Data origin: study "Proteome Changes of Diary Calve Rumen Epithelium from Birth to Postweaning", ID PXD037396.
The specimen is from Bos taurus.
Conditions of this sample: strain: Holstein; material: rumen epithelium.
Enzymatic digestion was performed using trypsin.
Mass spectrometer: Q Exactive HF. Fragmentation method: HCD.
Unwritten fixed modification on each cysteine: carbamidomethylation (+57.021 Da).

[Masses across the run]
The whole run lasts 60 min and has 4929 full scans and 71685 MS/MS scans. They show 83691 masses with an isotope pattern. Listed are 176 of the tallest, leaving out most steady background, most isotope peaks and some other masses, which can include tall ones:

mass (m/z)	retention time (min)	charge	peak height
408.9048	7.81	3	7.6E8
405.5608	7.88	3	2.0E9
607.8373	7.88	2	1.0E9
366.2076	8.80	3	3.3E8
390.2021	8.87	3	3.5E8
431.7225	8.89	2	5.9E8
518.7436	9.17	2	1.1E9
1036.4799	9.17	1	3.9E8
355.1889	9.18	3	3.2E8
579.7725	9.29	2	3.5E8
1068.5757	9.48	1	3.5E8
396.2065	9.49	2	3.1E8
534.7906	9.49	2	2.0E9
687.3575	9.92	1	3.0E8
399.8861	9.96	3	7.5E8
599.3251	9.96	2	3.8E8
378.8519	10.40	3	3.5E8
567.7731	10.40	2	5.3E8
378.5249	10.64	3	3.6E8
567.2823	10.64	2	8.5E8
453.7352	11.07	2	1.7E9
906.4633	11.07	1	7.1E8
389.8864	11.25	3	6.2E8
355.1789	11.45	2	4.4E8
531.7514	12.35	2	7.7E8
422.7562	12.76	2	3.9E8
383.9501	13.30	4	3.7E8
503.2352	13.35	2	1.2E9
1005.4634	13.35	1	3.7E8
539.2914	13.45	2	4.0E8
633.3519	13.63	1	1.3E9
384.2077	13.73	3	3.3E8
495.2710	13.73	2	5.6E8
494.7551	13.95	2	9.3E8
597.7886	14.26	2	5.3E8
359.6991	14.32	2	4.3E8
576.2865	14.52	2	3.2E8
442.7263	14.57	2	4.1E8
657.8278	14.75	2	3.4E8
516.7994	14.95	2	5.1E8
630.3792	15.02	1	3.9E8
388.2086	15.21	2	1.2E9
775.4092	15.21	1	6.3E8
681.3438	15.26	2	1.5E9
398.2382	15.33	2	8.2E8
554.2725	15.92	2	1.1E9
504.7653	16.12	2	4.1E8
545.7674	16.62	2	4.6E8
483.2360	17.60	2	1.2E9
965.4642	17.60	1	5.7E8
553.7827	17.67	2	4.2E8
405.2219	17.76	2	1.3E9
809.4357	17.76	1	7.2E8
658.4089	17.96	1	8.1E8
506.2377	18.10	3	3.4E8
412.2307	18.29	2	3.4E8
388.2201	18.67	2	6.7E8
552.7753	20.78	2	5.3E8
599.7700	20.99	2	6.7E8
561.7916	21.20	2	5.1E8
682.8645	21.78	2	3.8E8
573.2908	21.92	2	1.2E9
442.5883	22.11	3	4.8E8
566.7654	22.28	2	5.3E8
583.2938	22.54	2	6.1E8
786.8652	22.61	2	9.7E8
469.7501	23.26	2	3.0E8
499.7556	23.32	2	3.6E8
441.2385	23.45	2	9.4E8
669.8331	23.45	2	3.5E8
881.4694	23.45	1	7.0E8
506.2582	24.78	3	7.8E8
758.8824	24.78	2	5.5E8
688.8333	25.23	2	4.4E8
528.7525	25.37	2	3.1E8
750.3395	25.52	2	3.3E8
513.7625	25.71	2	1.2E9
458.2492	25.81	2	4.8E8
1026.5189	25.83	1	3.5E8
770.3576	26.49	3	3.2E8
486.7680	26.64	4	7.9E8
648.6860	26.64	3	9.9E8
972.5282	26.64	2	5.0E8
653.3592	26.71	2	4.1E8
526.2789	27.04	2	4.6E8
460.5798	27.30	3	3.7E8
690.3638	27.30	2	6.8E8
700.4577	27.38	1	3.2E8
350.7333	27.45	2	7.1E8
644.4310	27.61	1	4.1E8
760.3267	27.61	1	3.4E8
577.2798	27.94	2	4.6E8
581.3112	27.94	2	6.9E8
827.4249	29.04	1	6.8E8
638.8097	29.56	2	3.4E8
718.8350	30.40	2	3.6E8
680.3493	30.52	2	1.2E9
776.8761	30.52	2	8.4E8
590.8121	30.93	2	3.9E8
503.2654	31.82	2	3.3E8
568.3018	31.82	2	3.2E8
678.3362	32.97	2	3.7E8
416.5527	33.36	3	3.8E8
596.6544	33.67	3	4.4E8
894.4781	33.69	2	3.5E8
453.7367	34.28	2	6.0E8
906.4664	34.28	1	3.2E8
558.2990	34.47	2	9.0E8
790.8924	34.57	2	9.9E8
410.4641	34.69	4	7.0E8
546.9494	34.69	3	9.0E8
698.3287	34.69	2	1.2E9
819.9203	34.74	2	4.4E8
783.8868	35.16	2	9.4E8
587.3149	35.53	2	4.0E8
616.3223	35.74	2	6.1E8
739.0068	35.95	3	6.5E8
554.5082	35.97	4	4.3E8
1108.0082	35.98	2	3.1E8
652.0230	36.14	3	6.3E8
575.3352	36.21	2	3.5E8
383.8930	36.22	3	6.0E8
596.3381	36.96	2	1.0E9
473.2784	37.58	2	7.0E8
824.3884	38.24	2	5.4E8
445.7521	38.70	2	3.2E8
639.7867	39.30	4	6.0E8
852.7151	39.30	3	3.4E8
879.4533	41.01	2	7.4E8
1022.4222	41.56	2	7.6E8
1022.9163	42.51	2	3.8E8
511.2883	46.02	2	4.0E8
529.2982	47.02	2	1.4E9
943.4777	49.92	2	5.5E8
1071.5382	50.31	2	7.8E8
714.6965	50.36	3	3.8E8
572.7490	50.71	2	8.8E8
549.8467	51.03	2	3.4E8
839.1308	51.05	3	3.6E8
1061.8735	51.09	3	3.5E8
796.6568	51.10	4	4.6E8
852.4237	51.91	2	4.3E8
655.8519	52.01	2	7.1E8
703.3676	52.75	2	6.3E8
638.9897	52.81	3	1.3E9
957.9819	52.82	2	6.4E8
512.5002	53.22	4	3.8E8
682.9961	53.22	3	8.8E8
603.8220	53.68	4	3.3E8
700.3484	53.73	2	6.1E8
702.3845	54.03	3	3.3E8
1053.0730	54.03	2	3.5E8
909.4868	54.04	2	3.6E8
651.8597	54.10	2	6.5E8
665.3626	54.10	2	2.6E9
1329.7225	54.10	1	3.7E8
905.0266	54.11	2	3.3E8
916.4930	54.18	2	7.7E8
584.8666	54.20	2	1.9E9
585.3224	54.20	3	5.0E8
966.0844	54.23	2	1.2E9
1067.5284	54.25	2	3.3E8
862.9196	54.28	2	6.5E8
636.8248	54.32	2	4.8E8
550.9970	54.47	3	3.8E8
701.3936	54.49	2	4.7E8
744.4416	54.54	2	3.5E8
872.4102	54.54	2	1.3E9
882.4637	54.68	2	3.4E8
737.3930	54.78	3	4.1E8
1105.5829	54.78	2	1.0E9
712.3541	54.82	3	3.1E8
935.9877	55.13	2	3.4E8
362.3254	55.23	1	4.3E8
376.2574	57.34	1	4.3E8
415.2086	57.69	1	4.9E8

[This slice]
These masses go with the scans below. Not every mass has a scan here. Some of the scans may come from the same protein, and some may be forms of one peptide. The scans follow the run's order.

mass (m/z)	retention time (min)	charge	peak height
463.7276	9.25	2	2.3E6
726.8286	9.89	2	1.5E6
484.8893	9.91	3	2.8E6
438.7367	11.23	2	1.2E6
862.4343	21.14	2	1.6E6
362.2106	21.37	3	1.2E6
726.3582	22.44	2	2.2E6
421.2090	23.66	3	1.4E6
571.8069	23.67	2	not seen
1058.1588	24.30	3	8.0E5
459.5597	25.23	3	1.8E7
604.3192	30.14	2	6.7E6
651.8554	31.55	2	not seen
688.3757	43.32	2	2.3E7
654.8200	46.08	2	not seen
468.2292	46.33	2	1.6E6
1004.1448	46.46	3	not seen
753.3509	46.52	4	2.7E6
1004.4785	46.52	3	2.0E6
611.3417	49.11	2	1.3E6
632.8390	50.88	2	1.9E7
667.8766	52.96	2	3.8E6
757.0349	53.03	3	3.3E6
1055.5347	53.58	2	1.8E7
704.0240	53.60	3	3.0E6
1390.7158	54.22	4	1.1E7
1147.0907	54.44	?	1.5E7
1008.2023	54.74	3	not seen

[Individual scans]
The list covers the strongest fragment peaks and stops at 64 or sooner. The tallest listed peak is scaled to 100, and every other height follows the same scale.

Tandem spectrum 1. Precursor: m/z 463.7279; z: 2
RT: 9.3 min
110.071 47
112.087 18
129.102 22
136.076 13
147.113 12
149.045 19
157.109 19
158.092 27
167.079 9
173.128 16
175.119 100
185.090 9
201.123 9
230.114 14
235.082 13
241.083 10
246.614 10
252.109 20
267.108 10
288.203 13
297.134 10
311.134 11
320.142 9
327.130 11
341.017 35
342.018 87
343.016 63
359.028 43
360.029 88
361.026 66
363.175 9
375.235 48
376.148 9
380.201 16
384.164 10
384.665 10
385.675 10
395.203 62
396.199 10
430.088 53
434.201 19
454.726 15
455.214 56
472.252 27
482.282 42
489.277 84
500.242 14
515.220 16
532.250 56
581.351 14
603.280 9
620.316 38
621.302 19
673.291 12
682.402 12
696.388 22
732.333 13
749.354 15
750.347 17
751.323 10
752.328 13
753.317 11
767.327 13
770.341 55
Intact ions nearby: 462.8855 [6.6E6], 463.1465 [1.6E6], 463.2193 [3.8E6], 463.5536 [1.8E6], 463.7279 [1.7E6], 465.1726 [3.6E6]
Proposed peptide: RPYDYGR 95%
Protein: Scaffold attachment factor B (SAFB, A0AAF6DM79)
Peak identities: Imm-R-NH3 112.087, Imm-Y 136.076, y1-H2O 157.109, y1-NH3 158.092, y1 175.119, y4-H2O²⁺ 246.614, internal-PYD 376.148, y6²⁺ 385.675, y3 395.203, prec-H2O²⁺ 454.726, prec-NH3²⁺ 455.214, b4-NH3 515.220, b4 532.250, y5 673.291, b6 752.328, y6-NH3 753.317, y6 770.341

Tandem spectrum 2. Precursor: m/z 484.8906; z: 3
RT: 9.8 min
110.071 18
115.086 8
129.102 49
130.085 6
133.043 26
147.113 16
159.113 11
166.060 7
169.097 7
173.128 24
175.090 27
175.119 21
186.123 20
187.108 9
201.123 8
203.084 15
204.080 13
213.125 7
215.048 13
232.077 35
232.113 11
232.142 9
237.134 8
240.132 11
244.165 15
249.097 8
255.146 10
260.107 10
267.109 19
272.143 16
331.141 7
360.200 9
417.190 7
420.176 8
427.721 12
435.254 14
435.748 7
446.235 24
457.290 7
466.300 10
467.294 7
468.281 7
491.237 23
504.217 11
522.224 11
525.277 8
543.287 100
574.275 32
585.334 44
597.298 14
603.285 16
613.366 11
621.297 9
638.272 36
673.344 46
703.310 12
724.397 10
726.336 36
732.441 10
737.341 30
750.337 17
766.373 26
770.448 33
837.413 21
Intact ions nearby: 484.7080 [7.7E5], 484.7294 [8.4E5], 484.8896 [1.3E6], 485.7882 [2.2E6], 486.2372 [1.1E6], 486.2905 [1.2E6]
Proposed peptide: EHPASVECPSSPR 99%
Protein: Ladinin 1 (LAD1, A0A3S5ZP82)
Peak identities: Imm-H 110.071, Imm-C(cam) 133.043, y1 175.119, b2-H2O 249.097, y2-NH3 255.146, b2 267.109, y5²⁺ 272.143, b4-H2O 417.190, y4 446.235, b9²⁺ 504.217, b5 522.224, y5-H2O 525.277, y5 543.287, b6-H2O 603.285, b6 621.297, y6 703.310, b7 750.337
Probably mixed in: ACVM(+15.99)MQGR (2+), giving y2 232.142, b3 331.141, y3 360.200, y4 491.237, y5 638.272, y6 737.341

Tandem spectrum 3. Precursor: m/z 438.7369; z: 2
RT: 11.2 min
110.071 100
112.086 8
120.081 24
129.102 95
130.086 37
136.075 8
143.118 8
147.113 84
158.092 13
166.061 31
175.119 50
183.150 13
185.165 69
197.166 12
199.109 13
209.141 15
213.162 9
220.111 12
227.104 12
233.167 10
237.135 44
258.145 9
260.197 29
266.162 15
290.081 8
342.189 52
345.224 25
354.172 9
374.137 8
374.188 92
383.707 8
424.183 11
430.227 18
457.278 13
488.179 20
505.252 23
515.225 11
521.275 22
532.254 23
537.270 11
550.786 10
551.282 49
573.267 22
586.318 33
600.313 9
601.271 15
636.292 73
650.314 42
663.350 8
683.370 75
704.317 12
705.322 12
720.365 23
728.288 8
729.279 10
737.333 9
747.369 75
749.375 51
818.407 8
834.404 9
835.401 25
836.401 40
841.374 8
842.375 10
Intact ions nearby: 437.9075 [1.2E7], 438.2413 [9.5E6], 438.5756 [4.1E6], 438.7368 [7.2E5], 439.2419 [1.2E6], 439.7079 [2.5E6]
Proposed peptide: RPYDIGR 80%
Protein: a variant or close relative of Scaffold attachment factor B (SAFB, A0AAF6DM79), if the peptide is right
Peak identities: Imm-R-NH3 112.086, Imm-Y 136.075, y1-NH3 158.092, y1 175.119, b2-NH3 237.135, y3 345.224, prec-NH3²⁺ 430.227, b4-NH3 515.225, b4 532.254, y6 720.365

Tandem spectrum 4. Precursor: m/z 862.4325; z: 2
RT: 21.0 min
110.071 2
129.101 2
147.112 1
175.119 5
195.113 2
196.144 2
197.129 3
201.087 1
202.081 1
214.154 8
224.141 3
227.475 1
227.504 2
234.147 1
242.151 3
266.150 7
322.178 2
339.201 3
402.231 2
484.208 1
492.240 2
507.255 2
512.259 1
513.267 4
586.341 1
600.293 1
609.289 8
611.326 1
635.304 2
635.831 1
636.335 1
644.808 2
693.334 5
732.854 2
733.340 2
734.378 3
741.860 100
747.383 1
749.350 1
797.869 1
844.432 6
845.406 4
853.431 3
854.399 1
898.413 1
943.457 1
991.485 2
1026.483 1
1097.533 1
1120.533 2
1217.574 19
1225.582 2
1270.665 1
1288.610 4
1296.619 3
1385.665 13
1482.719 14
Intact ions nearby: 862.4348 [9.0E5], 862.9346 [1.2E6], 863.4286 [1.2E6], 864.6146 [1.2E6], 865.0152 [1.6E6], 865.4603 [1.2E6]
Proposed peptide: QLPPAPEEQVQSTSGR 99%
Protein: Ladinin 1 (LAD1, A0A3S5ZP82)
Peak identities: y1 175.119, internal-PP 195.113, a2 214.154, b2-H2O 224.141, b2 242.151, internal-PPA 266.150, b3-NH3 322.178, b3 339.201, y5 507.255, b6-H2O 586.341, y11-H2O²⁺ 600.293, y11²⁺ 609.289, y6 635.304, y12²⁺ 644.808, y13²⁺ 693.334, y14-H2O²⁺ 732.854, y14-NH3²⁺ 733.340, y7 734.378, y14²⁺ 741.860, b8-H2O 844.432, b8-NH3 845.406, prec-H2O²⁺ 853.431, y9 991.485, y10 1120.533, y11 1217.574, y12 1288.610, y13 1385.665, y14 1482.719

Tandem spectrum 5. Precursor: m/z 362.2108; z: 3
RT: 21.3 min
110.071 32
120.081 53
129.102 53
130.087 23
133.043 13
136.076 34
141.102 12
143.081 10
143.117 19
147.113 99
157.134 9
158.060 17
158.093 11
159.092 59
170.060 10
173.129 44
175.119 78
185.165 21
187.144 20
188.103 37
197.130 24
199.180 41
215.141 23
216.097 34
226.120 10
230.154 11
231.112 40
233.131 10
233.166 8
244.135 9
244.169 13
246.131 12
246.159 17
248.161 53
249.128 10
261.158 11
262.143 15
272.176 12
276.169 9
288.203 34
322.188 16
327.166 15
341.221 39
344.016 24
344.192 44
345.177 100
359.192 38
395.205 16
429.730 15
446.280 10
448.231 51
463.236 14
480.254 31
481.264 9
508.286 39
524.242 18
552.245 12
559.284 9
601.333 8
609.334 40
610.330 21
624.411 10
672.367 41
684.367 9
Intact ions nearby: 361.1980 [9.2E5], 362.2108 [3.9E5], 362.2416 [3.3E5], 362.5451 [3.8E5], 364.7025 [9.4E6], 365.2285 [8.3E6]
Proposed peptide: LLWANKPDK 99%
Protein: Sorting nexin-1 (SNX1, Q05B62)
Peak identities: y1-H2O 129.102, y1-NH3 130.087, y1 147.113, Imm-W 159.092, a2 199.180, y2 262.143, y3 359.192, y7²⁺ 429.730, y5 601.333, y6 672.367

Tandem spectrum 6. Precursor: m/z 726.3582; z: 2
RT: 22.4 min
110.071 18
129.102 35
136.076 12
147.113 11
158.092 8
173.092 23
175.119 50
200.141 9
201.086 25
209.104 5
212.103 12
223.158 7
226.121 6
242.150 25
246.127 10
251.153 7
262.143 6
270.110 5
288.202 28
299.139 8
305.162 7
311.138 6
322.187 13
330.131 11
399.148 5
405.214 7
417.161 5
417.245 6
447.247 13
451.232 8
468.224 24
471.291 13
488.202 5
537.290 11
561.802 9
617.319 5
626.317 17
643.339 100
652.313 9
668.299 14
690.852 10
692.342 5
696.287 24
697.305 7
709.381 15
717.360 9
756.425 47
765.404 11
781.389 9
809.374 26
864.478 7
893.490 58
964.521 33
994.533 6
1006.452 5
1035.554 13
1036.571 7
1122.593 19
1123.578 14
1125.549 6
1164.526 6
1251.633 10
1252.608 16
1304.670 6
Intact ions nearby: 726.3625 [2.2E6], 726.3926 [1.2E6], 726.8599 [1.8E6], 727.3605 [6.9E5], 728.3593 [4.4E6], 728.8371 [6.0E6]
Proposed peptide: AEESAAHLPEEIR 99%
Protein: Cytoskeleton associated protein 4 (CKAP4, F1ME65)
Peak identities: Imm-H 110.071, y1-NH3 158.092, a2 173.092, y1 175.119, b2 201.086, internal-AH 209.104, y2 288.202, internal-AHL 322.187, b3 330.131, b4-H2O 399.148, b4 417.161, y3 417.245, y7²⁺ 447.247, b5 488.202, y10²⁺ 561.802, y11-H2O²⁺ 617.319, y11²⁺ 626.317, y5 643.339, a7 668.299, y12²⁺ 690.852, b7 696.287, prec-H2O²⁺ 717.360, y6 756.425, a8 781.389, b8 809.374, y7 893.490, y8 964.521, y9 1035.554, y10 1122.593, b11 1164.526, y11 1251.633

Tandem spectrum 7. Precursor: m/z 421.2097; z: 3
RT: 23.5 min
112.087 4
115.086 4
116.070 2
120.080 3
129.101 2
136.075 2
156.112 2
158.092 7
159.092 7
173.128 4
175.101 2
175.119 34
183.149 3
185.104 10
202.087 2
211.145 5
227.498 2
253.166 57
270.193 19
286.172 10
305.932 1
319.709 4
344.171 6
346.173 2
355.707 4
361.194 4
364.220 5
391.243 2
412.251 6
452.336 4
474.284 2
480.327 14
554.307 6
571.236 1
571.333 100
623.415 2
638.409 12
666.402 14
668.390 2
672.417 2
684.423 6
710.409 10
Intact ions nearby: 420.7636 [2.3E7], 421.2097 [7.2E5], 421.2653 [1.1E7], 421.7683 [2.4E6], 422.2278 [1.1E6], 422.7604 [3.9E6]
Proposed peptide: no reliable match

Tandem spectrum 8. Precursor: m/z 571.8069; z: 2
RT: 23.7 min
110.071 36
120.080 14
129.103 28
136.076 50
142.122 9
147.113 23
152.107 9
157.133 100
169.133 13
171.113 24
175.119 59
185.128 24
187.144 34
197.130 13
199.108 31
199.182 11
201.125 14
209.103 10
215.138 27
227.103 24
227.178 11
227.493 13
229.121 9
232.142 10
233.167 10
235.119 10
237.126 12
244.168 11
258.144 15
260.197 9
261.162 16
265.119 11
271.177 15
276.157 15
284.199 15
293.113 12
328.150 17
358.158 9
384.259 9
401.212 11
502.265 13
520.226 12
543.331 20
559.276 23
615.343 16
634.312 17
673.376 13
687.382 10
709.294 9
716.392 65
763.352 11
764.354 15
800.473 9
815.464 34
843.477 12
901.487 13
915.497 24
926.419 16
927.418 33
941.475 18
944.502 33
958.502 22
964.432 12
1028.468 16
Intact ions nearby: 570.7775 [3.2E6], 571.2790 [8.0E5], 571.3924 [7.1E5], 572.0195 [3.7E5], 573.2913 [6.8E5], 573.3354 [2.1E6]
Proposed peptide: TPEVTLTPER 99%
Protein: D-2-hydroxyglutarate dehydrogenase, mitochondrial (D2HGDH, Q1JPD3)
Peak identities: a2 171.113, y1 175.119, b2 199.108, b3 328.150, y3 401.212, y4 502.265, y5 615.343, y6 716.392, y7 815.464, y8 944.502

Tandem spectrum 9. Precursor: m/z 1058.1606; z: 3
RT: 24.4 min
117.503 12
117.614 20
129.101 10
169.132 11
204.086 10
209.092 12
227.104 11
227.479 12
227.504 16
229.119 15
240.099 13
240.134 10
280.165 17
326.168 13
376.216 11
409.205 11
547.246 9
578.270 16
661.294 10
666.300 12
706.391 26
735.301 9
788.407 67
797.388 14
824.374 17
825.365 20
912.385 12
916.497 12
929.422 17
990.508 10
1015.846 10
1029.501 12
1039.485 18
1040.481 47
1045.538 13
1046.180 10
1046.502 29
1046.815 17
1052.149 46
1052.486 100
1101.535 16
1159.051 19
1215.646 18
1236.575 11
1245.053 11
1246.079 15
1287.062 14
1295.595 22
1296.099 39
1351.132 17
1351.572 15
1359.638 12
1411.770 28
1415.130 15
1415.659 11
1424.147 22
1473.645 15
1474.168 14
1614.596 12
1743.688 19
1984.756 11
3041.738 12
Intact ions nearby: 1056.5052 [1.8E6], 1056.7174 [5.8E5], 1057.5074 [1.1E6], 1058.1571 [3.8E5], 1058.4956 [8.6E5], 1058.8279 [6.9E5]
Proposed peptide: EPVEQTGDDERTDCEPVGLEKPIEQSSK 90%
Protein: a variant or close relative of Scaffold attachment factor B (SAFB, A0AAF6DM79)
Peak identities: y1-H2O 129.101, b2-H2O 209.092, b2 227.104, internal-VE 229.119, b3 326.168, y5 578.270, b6-H2O 666.300, y13²⁺ 706.391, y7 788.407, y8 916.497, y9 1045.538, prec-H2O³⁺ 1052.149, prec-NH3³⁺ 1052.486, y19²⁺ 1101.535, y20²⁺ 1159.051, y11 1215.646, y22-NH3²⁺ 1236.575, y22²⁺ 1245.053, y23-NH3²⁺ 1287.062, y23²⁺ 1295.595, y23²⁺+i 1296.099, y24-NH3²⁺ 1351.132, y24²⁺ 1359.638, y13 1411.770, y25-H2O²⁺ 1415.130, y25-NH3²⁺ 1415.659, y25²⁺ 1424.147, b14-H2O 1614.596, b15-H2O 1743.688

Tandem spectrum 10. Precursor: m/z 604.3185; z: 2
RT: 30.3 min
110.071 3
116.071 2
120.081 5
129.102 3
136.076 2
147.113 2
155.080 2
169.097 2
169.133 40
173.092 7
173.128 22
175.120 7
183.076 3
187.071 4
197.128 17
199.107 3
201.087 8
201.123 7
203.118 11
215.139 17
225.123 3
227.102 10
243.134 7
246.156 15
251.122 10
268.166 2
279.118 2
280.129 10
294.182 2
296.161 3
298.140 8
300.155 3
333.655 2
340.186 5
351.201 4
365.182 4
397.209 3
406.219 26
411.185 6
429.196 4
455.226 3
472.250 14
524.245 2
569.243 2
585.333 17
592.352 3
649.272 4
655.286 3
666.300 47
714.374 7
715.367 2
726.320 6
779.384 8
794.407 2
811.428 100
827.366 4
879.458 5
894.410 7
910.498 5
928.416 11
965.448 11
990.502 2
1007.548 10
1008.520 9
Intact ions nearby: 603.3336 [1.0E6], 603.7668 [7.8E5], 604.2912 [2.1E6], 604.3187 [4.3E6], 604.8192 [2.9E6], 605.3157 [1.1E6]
Proposed peptide: EAPVPELPEAR 99%
Protein: Ladinin 1 (LAD1, A0A3S5ZP82)
Peak identities: internal-AP 169.097, internal-PV-CO 169.133, a2 173.092, y1 175.120, b2-H2O 183.076, internal-PV 197.128, internal-PE-CO 199.107, b2 201.087, internal-EL-CO 215.139, internal-EL-H2O 225.123, internal-PE 227.102, internal-EL 243.134, y2 246.156, internal-APV 268.166, b3-H2O 280.129, internal-PVP 294.182, b3 298.140, internal-PEL 340.186, b4 397.209, y7²⁺ 406.219, y4-NH3 455.226, y4 472.250, y5 585.333, y6 714.374, y7-NH3 794.407, y7 811.428, y8 910.498, y9 1007.548

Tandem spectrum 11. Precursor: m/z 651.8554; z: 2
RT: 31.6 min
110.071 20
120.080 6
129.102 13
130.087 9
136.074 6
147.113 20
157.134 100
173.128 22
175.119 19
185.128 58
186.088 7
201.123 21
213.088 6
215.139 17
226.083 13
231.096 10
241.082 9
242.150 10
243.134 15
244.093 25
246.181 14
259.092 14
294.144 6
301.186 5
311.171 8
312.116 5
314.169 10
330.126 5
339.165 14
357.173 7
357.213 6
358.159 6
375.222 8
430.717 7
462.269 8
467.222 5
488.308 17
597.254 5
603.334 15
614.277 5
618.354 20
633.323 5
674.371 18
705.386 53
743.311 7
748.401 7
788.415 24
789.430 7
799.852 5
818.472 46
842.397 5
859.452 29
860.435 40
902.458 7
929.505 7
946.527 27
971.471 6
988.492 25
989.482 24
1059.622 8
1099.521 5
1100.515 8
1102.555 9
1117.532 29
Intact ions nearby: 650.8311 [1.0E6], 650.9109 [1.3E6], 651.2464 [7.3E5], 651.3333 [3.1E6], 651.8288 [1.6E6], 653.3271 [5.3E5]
Proposed peptide: ENLQLSGVVTSR 99%
Protein: Ladinin 1 (LAD1, A0A3S5ZP82)
Peak identities: y1 175.119, b2-H2O 226.083, b2 244.093, b3-H2O 339.165, b3 357.173, internal-LSGV 357.213, y4 462.269, b4-H2O 467.222, y6 618.354, y7 705.386, y8 818.472, y9-NH3 929.505, y9 946.527, y10 1059.622

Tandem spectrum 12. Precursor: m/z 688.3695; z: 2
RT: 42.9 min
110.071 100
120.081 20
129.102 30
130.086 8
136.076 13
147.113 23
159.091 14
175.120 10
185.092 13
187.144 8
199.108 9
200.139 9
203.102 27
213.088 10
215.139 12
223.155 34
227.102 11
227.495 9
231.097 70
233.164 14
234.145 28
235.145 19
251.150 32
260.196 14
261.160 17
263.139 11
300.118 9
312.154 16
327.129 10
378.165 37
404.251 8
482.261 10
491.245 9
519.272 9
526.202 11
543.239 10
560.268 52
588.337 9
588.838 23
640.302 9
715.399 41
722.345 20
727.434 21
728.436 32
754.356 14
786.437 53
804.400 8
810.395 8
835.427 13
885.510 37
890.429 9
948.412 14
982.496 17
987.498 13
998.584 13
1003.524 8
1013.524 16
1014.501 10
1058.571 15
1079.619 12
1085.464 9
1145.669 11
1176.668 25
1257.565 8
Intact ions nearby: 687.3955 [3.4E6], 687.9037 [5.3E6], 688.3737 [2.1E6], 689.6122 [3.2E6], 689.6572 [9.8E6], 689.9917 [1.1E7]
Proposed peptide: TEFLVAPVDVASK 90%
Protein: Ladinin 1 (LAD1, A0A3S5ZP82)
Peak identities: Imm-F 120.081, y1-H2O 129.102, y1-NH3 130.086, y1 147.113, a2 203.102, b2-H2O 213.088, b2 231.097, y2 234.145, internal-PVD 312.154, b3 378.165, y4 404.251, internal-PVDVA 482.261, b4 491.245, y5 519.272, y7 715.399, y8 786.437, y9 885.510, y10 998.584, y11 1145.669

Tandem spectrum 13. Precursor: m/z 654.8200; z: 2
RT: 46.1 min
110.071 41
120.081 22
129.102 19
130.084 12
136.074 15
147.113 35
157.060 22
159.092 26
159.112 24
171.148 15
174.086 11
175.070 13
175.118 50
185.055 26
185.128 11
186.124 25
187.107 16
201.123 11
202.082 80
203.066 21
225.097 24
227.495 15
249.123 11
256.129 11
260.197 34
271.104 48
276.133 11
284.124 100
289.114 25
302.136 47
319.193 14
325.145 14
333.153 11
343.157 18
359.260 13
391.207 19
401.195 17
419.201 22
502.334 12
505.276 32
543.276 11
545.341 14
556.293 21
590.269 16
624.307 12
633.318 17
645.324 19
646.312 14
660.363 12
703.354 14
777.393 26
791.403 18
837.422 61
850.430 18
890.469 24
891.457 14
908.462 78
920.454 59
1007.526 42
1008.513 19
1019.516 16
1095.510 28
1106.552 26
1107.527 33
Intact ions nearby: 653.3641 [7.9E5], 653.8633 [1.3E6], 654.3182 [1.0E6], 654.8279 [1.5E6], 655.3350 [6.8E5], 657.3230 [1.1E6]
Proposed peptide: SNSVEMDWVLK picked at isotope +1 90%
Protein: Heterogeneous nuclear ribonucleoprotein H2 (HNRNPH2, Q3SZF3)
Peak identities: y1-H2O 129.102, y1-NH3 130.084, y1 147.113, Imm-W 159.092, a2 174.086, b2-NH3 185.055, b2 202.082, y2 260.197, b3-H2O 271.104, b3 289.114, y3 359.260, y4 545.341, prec-H2O²⁺ 645.324, y5 660.363, y6 791.403, y7 920.454, y8 1019.516, y9 1106.552

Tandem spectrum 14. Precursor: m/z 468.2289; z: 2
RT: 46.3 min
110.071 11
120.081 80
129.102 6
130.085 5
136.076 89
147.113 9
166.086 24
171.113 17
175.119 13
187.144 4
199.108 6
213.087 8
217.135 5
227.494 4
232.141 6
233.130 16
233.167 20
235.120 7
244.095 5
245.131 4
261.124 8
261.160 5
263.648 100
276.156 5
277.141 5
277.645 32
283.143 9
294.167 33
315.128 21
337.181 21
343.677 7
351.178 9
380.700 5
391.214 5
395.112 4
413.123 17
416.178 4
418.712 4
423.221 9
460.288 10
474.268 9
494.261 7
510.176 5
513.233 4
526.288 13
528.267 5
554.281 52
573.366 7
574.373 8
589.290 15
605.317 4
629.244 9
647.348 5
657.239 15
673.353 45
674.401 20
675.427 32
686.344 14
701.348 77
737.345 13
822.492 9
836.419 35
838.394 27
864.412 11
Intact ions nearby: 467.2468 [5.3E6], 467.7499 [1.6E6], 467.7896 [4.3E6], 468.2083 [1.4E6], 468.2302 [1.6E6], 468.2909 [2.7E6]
Proposed peptide: PTNEAFEK 90%
Protein: Transforming growth factor-beta-induced protein ig-h3 (TGFBI, P55906)
Peak identities: Imm-F 120.081, y1-H2O 129.102, y1-NH3 130.085, y1 147.113, a2 171.113, b2 199.108, y2 276.156, y3 423.221, y4 494.261, b5 513.233, y6 737.345, y7 838.394

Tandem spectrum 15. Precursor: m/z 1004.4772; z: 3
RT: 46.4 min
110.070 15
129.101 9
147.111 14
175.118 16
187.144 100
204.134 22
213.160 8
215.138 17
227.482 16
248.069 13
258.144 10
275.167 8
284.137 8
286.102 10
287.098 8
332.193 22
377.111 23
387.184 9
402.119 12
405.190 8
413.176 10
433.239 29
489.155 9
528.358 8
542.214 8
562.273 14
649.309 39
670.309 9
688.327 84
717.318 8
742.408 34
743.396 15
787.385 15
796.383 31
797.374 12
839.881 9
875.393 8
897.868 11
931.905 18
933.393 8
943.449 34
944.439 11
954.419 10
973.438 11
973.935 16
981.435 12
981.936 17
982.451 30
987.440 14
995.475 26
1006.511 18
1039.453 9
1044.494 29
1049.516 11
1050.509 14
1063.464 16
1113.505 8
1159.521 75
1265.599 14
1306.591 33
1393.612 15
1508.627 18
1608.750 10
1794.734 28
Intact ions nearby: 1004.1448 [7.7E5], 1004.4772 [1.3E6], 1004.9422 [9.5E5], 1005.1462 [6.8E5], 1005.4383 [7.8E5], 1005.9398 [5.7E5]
Proposed peptide: SCEINIHGQILHCDANVYVVPWEEK picked at isotope +1 85%
Protein: Kininogen-1 (KNG1, P01044) (or a close relative)
Peak identities: Imm-H 110.070, y1-H2O 129.101, y1 147.111, b2 248.069, y2-H2O 258.144, b3 377.111, y3-H2O 387.184, y3 405.190, internal-PWE 413.176, y5-H2O 670.309, y5 688.327, b6 717.318, y6 787.385, b16²⁺ 931.905, b17²⁺ 981.435, b17²⁺+i 981.936, b9 1039.453, y8 1049.516, y17²⁺ 1050.509, b11 1265.599, y13 1608.750

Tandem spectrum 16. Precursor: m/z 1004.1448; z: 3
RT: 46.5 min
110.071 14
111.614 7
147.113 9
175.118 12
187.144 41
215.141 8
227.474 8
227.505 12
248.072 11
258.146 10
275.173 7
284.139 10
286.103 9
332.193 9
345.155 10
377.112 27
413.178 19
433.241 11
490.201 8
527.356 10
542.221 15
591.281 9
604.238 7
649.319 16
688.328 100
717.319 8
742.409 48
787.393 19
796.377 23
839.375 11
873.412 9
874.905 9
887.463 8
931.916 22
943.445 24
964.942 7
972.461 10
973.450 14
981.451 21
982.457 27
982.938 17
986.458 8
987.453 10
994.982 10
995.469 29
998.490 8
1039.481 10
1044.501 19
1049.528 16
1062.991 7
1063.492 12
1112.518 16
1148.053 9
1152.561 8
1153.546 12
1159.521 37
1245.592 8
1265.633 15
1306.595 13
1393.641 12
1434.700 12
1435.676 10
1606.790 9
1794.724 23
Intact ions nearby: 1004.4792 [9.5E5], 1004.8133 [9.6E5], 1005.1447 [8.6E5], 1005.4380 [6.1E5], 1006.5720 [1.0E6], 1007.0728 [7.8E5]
Proposed peptide: SCEINIHGQILHCDANVYVVPWEEK 99%
Protein: Kininogen-1 (KNG1, P01044) (or a close relative)
Peak identities: Imm-H 110.071, y1 147.113, b2 248.072, y2-H2O 258.146, b3 377.112, b4 490.201, y4 591.281, b5 604.238, y5 688.328, b6 717.319, y6 787.393, b14²⁺ 839.375, y14²⁺ 873.412, b15²⁺ 874.905, b16²⁺ 931.916, b17-H2O²⁺ 972.461, b17²⁺ 981.451, b9 1039.481, y8 1049.528, b18²⁺ 1062.991, b18²⁺+i 1063.492, b19²⁺ 1112.518, b10 1152.561, b20-NH3²⁺ 1153.546, y10-NH3 1245.592, b11 1265.633

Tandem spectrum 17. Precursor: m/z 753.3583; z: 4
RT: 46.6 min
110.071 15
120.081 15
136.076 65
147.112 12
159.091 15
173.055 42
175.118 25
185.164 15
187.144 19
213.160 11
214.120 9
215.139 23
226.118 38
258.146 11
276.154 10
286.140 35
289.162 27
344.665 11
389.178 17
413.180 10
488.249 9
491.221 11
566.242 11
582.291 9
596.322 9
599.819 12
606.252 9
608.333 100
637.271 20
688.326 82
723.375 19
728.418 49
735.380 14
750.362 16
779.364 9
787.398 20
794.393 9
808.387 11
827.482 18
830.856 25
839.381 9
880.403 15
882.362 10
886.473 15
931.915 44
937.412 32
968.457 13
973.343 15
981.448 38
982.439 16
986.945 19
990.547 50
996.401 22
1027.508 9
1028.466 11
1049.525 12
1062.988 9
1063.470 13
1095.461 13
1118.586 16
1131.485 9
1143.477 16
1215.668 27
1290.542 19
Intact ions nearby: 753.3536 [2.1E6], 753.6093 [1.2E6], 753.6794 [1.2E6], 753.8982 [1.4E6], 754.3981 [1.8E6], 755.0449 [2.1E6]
Same neutral mass as scan 16, at another charge and at about the same time. Shared peaks include that scan's b14²⁺, b16²⁺, b17²⁺, b18²⁺, y1, y5, y6 and y8.
Proposed peptide: SCEINIHGQILHCDANVYVVPWEEK 90%
Protein: Kininogen-1 (KNG1, P01044) (or a close relative)
Peak identities: Imm-H 110.071, Imm-Y 136.076, y1 147.112, Imm-W 159.091, y2-H2O 258.146, y2 276.154, y5²⁺ 344.665, internal-PWE 413.180, y5 688.326, y6 787.398, b14-NH3²⁺ 830.856, b14²⁺ 839.381, y7 886.473, b16²⁺ 931.915, b17²⁺ 981.448, y8 1049.525, b18²⁺ 1062.988
Probably mixed in: ITFDDYIACCVK (2+), giving b2 215.139, y4 566.242, y6 750.362, y9 1143.477, y10 1290.542

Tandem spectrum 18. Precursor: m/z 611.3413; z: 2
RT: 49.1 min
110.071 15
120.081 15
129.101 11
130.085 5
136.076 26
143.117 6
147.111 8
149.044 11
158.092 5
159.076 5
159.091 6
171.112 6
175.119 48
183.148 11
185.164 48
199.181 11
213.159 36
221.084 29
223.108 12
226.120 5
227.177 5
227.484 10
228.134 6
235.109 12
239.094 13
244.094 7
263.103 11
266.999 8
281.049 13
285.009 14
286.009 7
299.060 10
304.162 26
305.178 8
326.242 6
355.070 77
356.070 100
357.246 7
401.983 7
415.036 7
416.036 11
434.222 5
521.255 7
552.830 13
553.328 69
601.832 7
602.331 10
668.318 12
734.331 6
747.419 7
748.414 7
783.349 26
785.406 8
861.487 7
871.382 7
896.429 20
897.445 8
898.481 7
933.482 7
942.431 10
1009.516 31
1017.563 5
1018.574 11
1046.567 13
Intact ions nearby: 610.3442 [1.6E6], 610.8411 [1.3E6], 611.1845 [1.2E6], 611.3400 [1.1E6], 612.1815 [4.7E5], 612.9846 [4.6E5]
Proposed peptide: LVLLDFSEGTK 99%
Protein: UEV and lactate/malate dehyrogenase domains (UEVLD, A0A3Q1MK61)
Peak identities: Imm-F 120.081, y1-H2O 129.101, y1-NH3 130.085, y1 147.111, a2 185.164, b2 213.159, y3 305.178, b3 326.242, y4 434.222, y5 521.255, prec-H2O²⁺ 602.331, y6 668.318, y7 783.349, y8 896.429, y9 1009.516

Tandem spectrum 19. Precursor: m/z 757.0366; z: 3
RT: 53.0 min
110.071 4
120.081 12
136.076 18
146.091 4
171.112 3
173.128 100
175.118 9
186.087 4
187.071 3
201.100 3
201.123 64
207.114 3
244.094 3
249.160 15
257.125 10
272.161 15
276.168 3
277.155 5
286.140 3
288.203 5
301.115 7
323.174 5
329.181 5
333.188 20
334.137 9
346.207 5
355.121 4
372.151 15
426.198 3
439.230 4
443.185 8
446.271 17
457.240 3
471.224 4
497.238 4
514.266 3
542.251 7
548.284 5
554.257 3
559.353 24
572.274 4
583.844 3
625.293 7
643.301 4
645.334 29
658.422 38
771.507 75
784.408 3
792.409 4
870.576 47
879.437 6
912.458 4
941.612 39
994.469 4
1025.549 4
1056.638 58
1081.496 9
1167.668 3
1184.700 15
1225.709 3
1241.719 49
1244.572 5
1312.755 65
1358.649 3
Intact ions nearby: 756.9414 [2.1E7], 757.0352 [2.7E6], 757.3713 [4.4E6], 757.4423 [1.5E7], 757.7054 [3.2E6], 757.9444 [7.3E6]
Proposed peptide: YLEQLHQLYSDSFPMELR 99%
Protein: Signal transducer and activator of transcription 3 (STAT3, P61635)
Peak identities: Imm-H 110.071, Imm-F 120.081, Imm-Y 136.076, y1 175.118, a2 249.160, b2 277.155, y2 288.203, y5²⁺ 323.174, y4 548.284, y5 645.334, b6 784.408, y6 792.409, y7 879.437, b7 912.458, y8 994.469, b8 1025.549, y9 1081.496, y10 1244.572

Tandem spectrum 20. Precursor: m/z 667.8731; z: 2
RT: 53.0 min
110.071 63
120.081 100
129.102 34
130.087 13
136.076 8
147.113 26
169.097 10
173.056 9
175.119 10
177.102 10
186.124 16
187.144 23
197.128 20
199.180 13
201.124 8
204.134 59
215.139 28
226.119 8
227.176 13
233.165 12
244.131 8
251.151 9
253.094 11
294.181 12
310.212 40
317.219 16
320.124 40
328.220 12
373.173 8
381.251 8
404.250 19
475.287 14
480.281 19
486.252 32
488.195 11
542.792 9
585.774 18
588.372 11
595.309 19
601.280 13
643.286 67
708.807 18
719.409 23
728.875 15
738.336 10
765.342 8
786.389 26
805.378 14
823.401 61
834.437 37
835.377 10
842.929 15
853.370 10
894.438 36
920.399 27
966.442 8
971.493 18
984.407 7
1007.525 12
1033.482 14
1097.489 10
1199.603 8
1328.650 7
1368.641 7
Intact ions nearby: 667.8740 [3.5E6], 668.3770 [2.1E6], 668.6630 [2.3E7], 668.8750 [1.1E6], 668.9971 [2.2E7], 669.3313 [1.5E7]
Proposed peptide: LTLLAPMN(+0.98)SVFK 98%
Protein: Transforming growth factor-beta-induced protein ig-h3 (TGFBI, P55906)
Peak identities: Imm-F 120.081, y1-H2O 129.102, y1-NH3 130.087, y1 147.113, a2 187.144, b2-H2O 197.128, b2 215.139, y2 294.181, b3-H2O 310.212, b3 328.220, y4 480.281, y5 595.309, y7 823.401, y8 894.438, y9 1007.525

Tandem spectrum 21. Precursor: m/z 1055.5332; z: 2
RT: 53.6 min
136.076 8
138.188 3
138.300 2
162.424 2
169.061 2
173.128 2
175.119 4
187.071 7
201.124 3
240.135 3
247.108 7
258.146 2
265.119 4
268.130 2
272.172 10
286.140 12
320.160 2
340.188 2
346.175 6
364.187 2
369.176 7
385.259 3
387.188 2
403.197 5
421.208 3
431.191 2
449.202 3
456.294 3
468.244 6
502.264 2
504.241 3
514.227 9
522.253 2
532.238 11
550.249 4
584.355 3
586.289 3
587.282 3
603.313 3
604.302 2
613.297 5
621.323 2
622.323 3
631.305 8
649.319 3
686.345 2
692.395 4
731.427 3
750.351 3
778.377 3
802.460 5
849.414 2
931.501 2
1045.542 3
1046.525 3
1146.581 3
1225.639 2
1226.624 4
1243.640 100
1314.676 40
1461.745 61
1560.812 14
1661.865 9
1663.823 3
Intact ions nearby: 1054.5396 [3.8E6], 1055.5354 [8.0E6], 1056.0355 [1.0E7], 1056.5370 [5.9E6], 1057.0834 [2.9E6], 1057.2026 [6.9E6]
Proposed peptide: EGVYTVFAPTNEAFQALPR 99%
Protein: Transforming growth factor-beta-induced protein ig-h3 (TGFBI, P55906)
Peak identities: Imm-Y 136.076, b2-H2O 169.061, internal-TV-CO 173.128, y1 175.119, b2 187.071, internal-TV 201.124, internal-YT-H2O 247.108, a3 258.146, internal-YT 265.119, b3-H2O 268.130, y2 272.172, b3 286.140, internal-GVY 320.160, internal-VYT-H2O 346.175, internal-VYT 364.187, y3 385.259, a4 421.208, b4-H2O 431.191, b4 449.202, y4 456.294, a5 522.253, b5-H2O 532.238, b5 550.249, y5 584.355, a6 621.323, y11²⁺ 622.323, b6-H2O 631.305, b6 649.319, y6 731.427, b7-H2O 778.377, y7 802.460, b8-H2O 849.414, y8 931.501, y9 1045.542, prec-H2O²⁺ 1046.525, y10 1146.581, y11-H2O 1225.639, y11-NH3 1226.624, y11 1243.640, y12 1314.676, y13 1461.745, y14 1560.812, y15 1661.865

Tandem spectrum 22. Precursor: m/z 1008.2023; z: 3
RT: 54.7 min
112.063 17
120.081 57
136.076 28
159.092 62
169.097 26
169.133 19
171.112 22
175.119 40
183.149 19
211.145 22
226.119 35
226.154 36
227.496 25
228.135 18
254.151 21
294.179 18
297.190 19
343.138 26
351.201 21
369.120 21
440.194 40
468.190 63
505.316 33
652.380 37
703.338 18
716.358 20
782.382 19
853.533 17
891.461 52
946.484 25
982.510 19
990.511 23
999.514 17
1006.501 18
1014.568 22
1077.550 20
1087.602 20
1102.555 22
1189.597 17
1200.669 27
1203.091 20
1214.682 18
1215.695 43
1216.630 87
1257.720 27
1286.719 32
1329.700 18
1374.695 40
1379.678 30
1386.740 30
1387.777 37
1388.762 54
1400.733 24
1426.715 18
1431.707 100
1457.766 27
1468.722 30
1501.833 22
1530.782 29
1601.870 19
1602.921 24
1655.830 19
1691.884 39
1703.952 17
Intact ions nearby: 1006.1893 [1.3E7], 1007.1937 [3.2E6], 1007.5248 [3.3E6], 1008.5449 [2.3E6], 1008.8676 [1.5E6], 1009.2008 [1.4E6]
Proposed peptide: IMDATNILVSPLVYLYPDIPKEDAFGK 60%
Protein: Signal transducer and activator of transcription 3 (STAT3, P61635), if the peptide is right
Peak identities: Imm-F 120.081, Imm-Y 136.076, y3 351.201, y8 891.461, y10-NH3 1102.555, y11 1216.630, y12 1379.678, y14 1655.830

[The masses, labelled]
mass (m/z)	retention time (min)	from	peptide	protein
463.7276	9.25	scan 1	RPYDYGR	SAFB
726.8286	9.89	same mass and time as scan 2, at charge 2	EHPASVECPSSPR	LAD1
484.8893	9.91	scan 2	EHPASVECPSSPR	LAD1
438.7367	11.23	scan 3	RPYDIGR (uncertain)	a variant or close relative of SAFB, if the peptide is right
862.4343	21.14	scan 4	QLPPAPEEQVQSTSGR	LAD1
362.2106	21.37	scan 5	LLWANKPDK	SNX1
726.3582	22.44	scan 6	AEESAAHLPEEIR	CKAP4
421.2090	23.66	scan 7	unknown	-
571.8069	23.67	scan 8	TPEVTLTPER	D2HGDH
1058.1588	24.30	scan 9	EPVEQTGDDERTDCEPVGLEKPIEQSSK	a variant or close relative of SAFB
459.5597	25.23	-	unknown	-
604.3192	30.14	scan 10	EAPVPELPEAR	LAD1
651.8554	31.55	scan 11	ENLQLSGVVTSR	LAD1
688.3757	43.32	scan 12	TEFLVAPVDVASK	LAD1
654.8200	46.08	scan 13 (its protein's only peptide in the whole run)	SNSVEMDWVLK picked at isotope +1	HNRNPH2 (rests on one peptide)
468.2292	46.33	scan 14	PTNEAFEK	TGFBI
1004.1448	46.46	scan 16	SCEINIHGQILHCDANVYVVPWEEK	KNG1 (or a close relative)
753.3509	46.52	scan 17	SCEINIHGQILHCDANVYVVPWEEK	KNG1 (or a close relative)
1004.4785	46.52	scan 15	SCEINIHGQILHCDANVYVVPWEEK picked at isotope +1	KNG1 (or a close relative)
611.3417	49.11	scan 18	LVLLDFSEGTK	UEVLD
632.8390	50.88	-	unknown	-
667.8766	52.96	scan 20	LTLLAPMN(+0.98)SVFK	TGFBI
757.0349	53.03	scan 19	YLEQLHQLYSDSFPMELR	STAT3
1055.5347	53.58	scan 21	EGVYTVFAPTNEAFQALPR	TGFBI
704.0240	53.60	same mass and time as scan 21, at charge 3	EGVYTVFAPTNEAFQALPR	TGFBI
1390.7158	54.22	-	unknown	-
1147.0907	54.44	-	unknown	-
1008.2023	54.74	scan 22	IMDATNILVSPLVYLYPDIPKEDAFGK (uncertain)	STAT3, if the peptide is right

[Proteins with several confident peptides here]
- Scans 1 and 9: 2 peptides of Scaffold attachment factor B (SAFB, A0AAF6DM79) or of its close relatives. Scan 3 may belong here too.
- Scans 2, 4, 10, 11 and 12: 5 peptides of Ladinin 1 (LAD1, A0A3S5ZP82). These scans cover residues 97-123, 235-247, 369-381 and 403-414 of its 668 residues.
- Scans 14, 20 and 21: 3 peptides of Transforming growth factor-beta-induced protein ig-h3 (TGFBI, P55906). These scans cover residues 280-287, 410-421 and 534-552 of its 683 residues.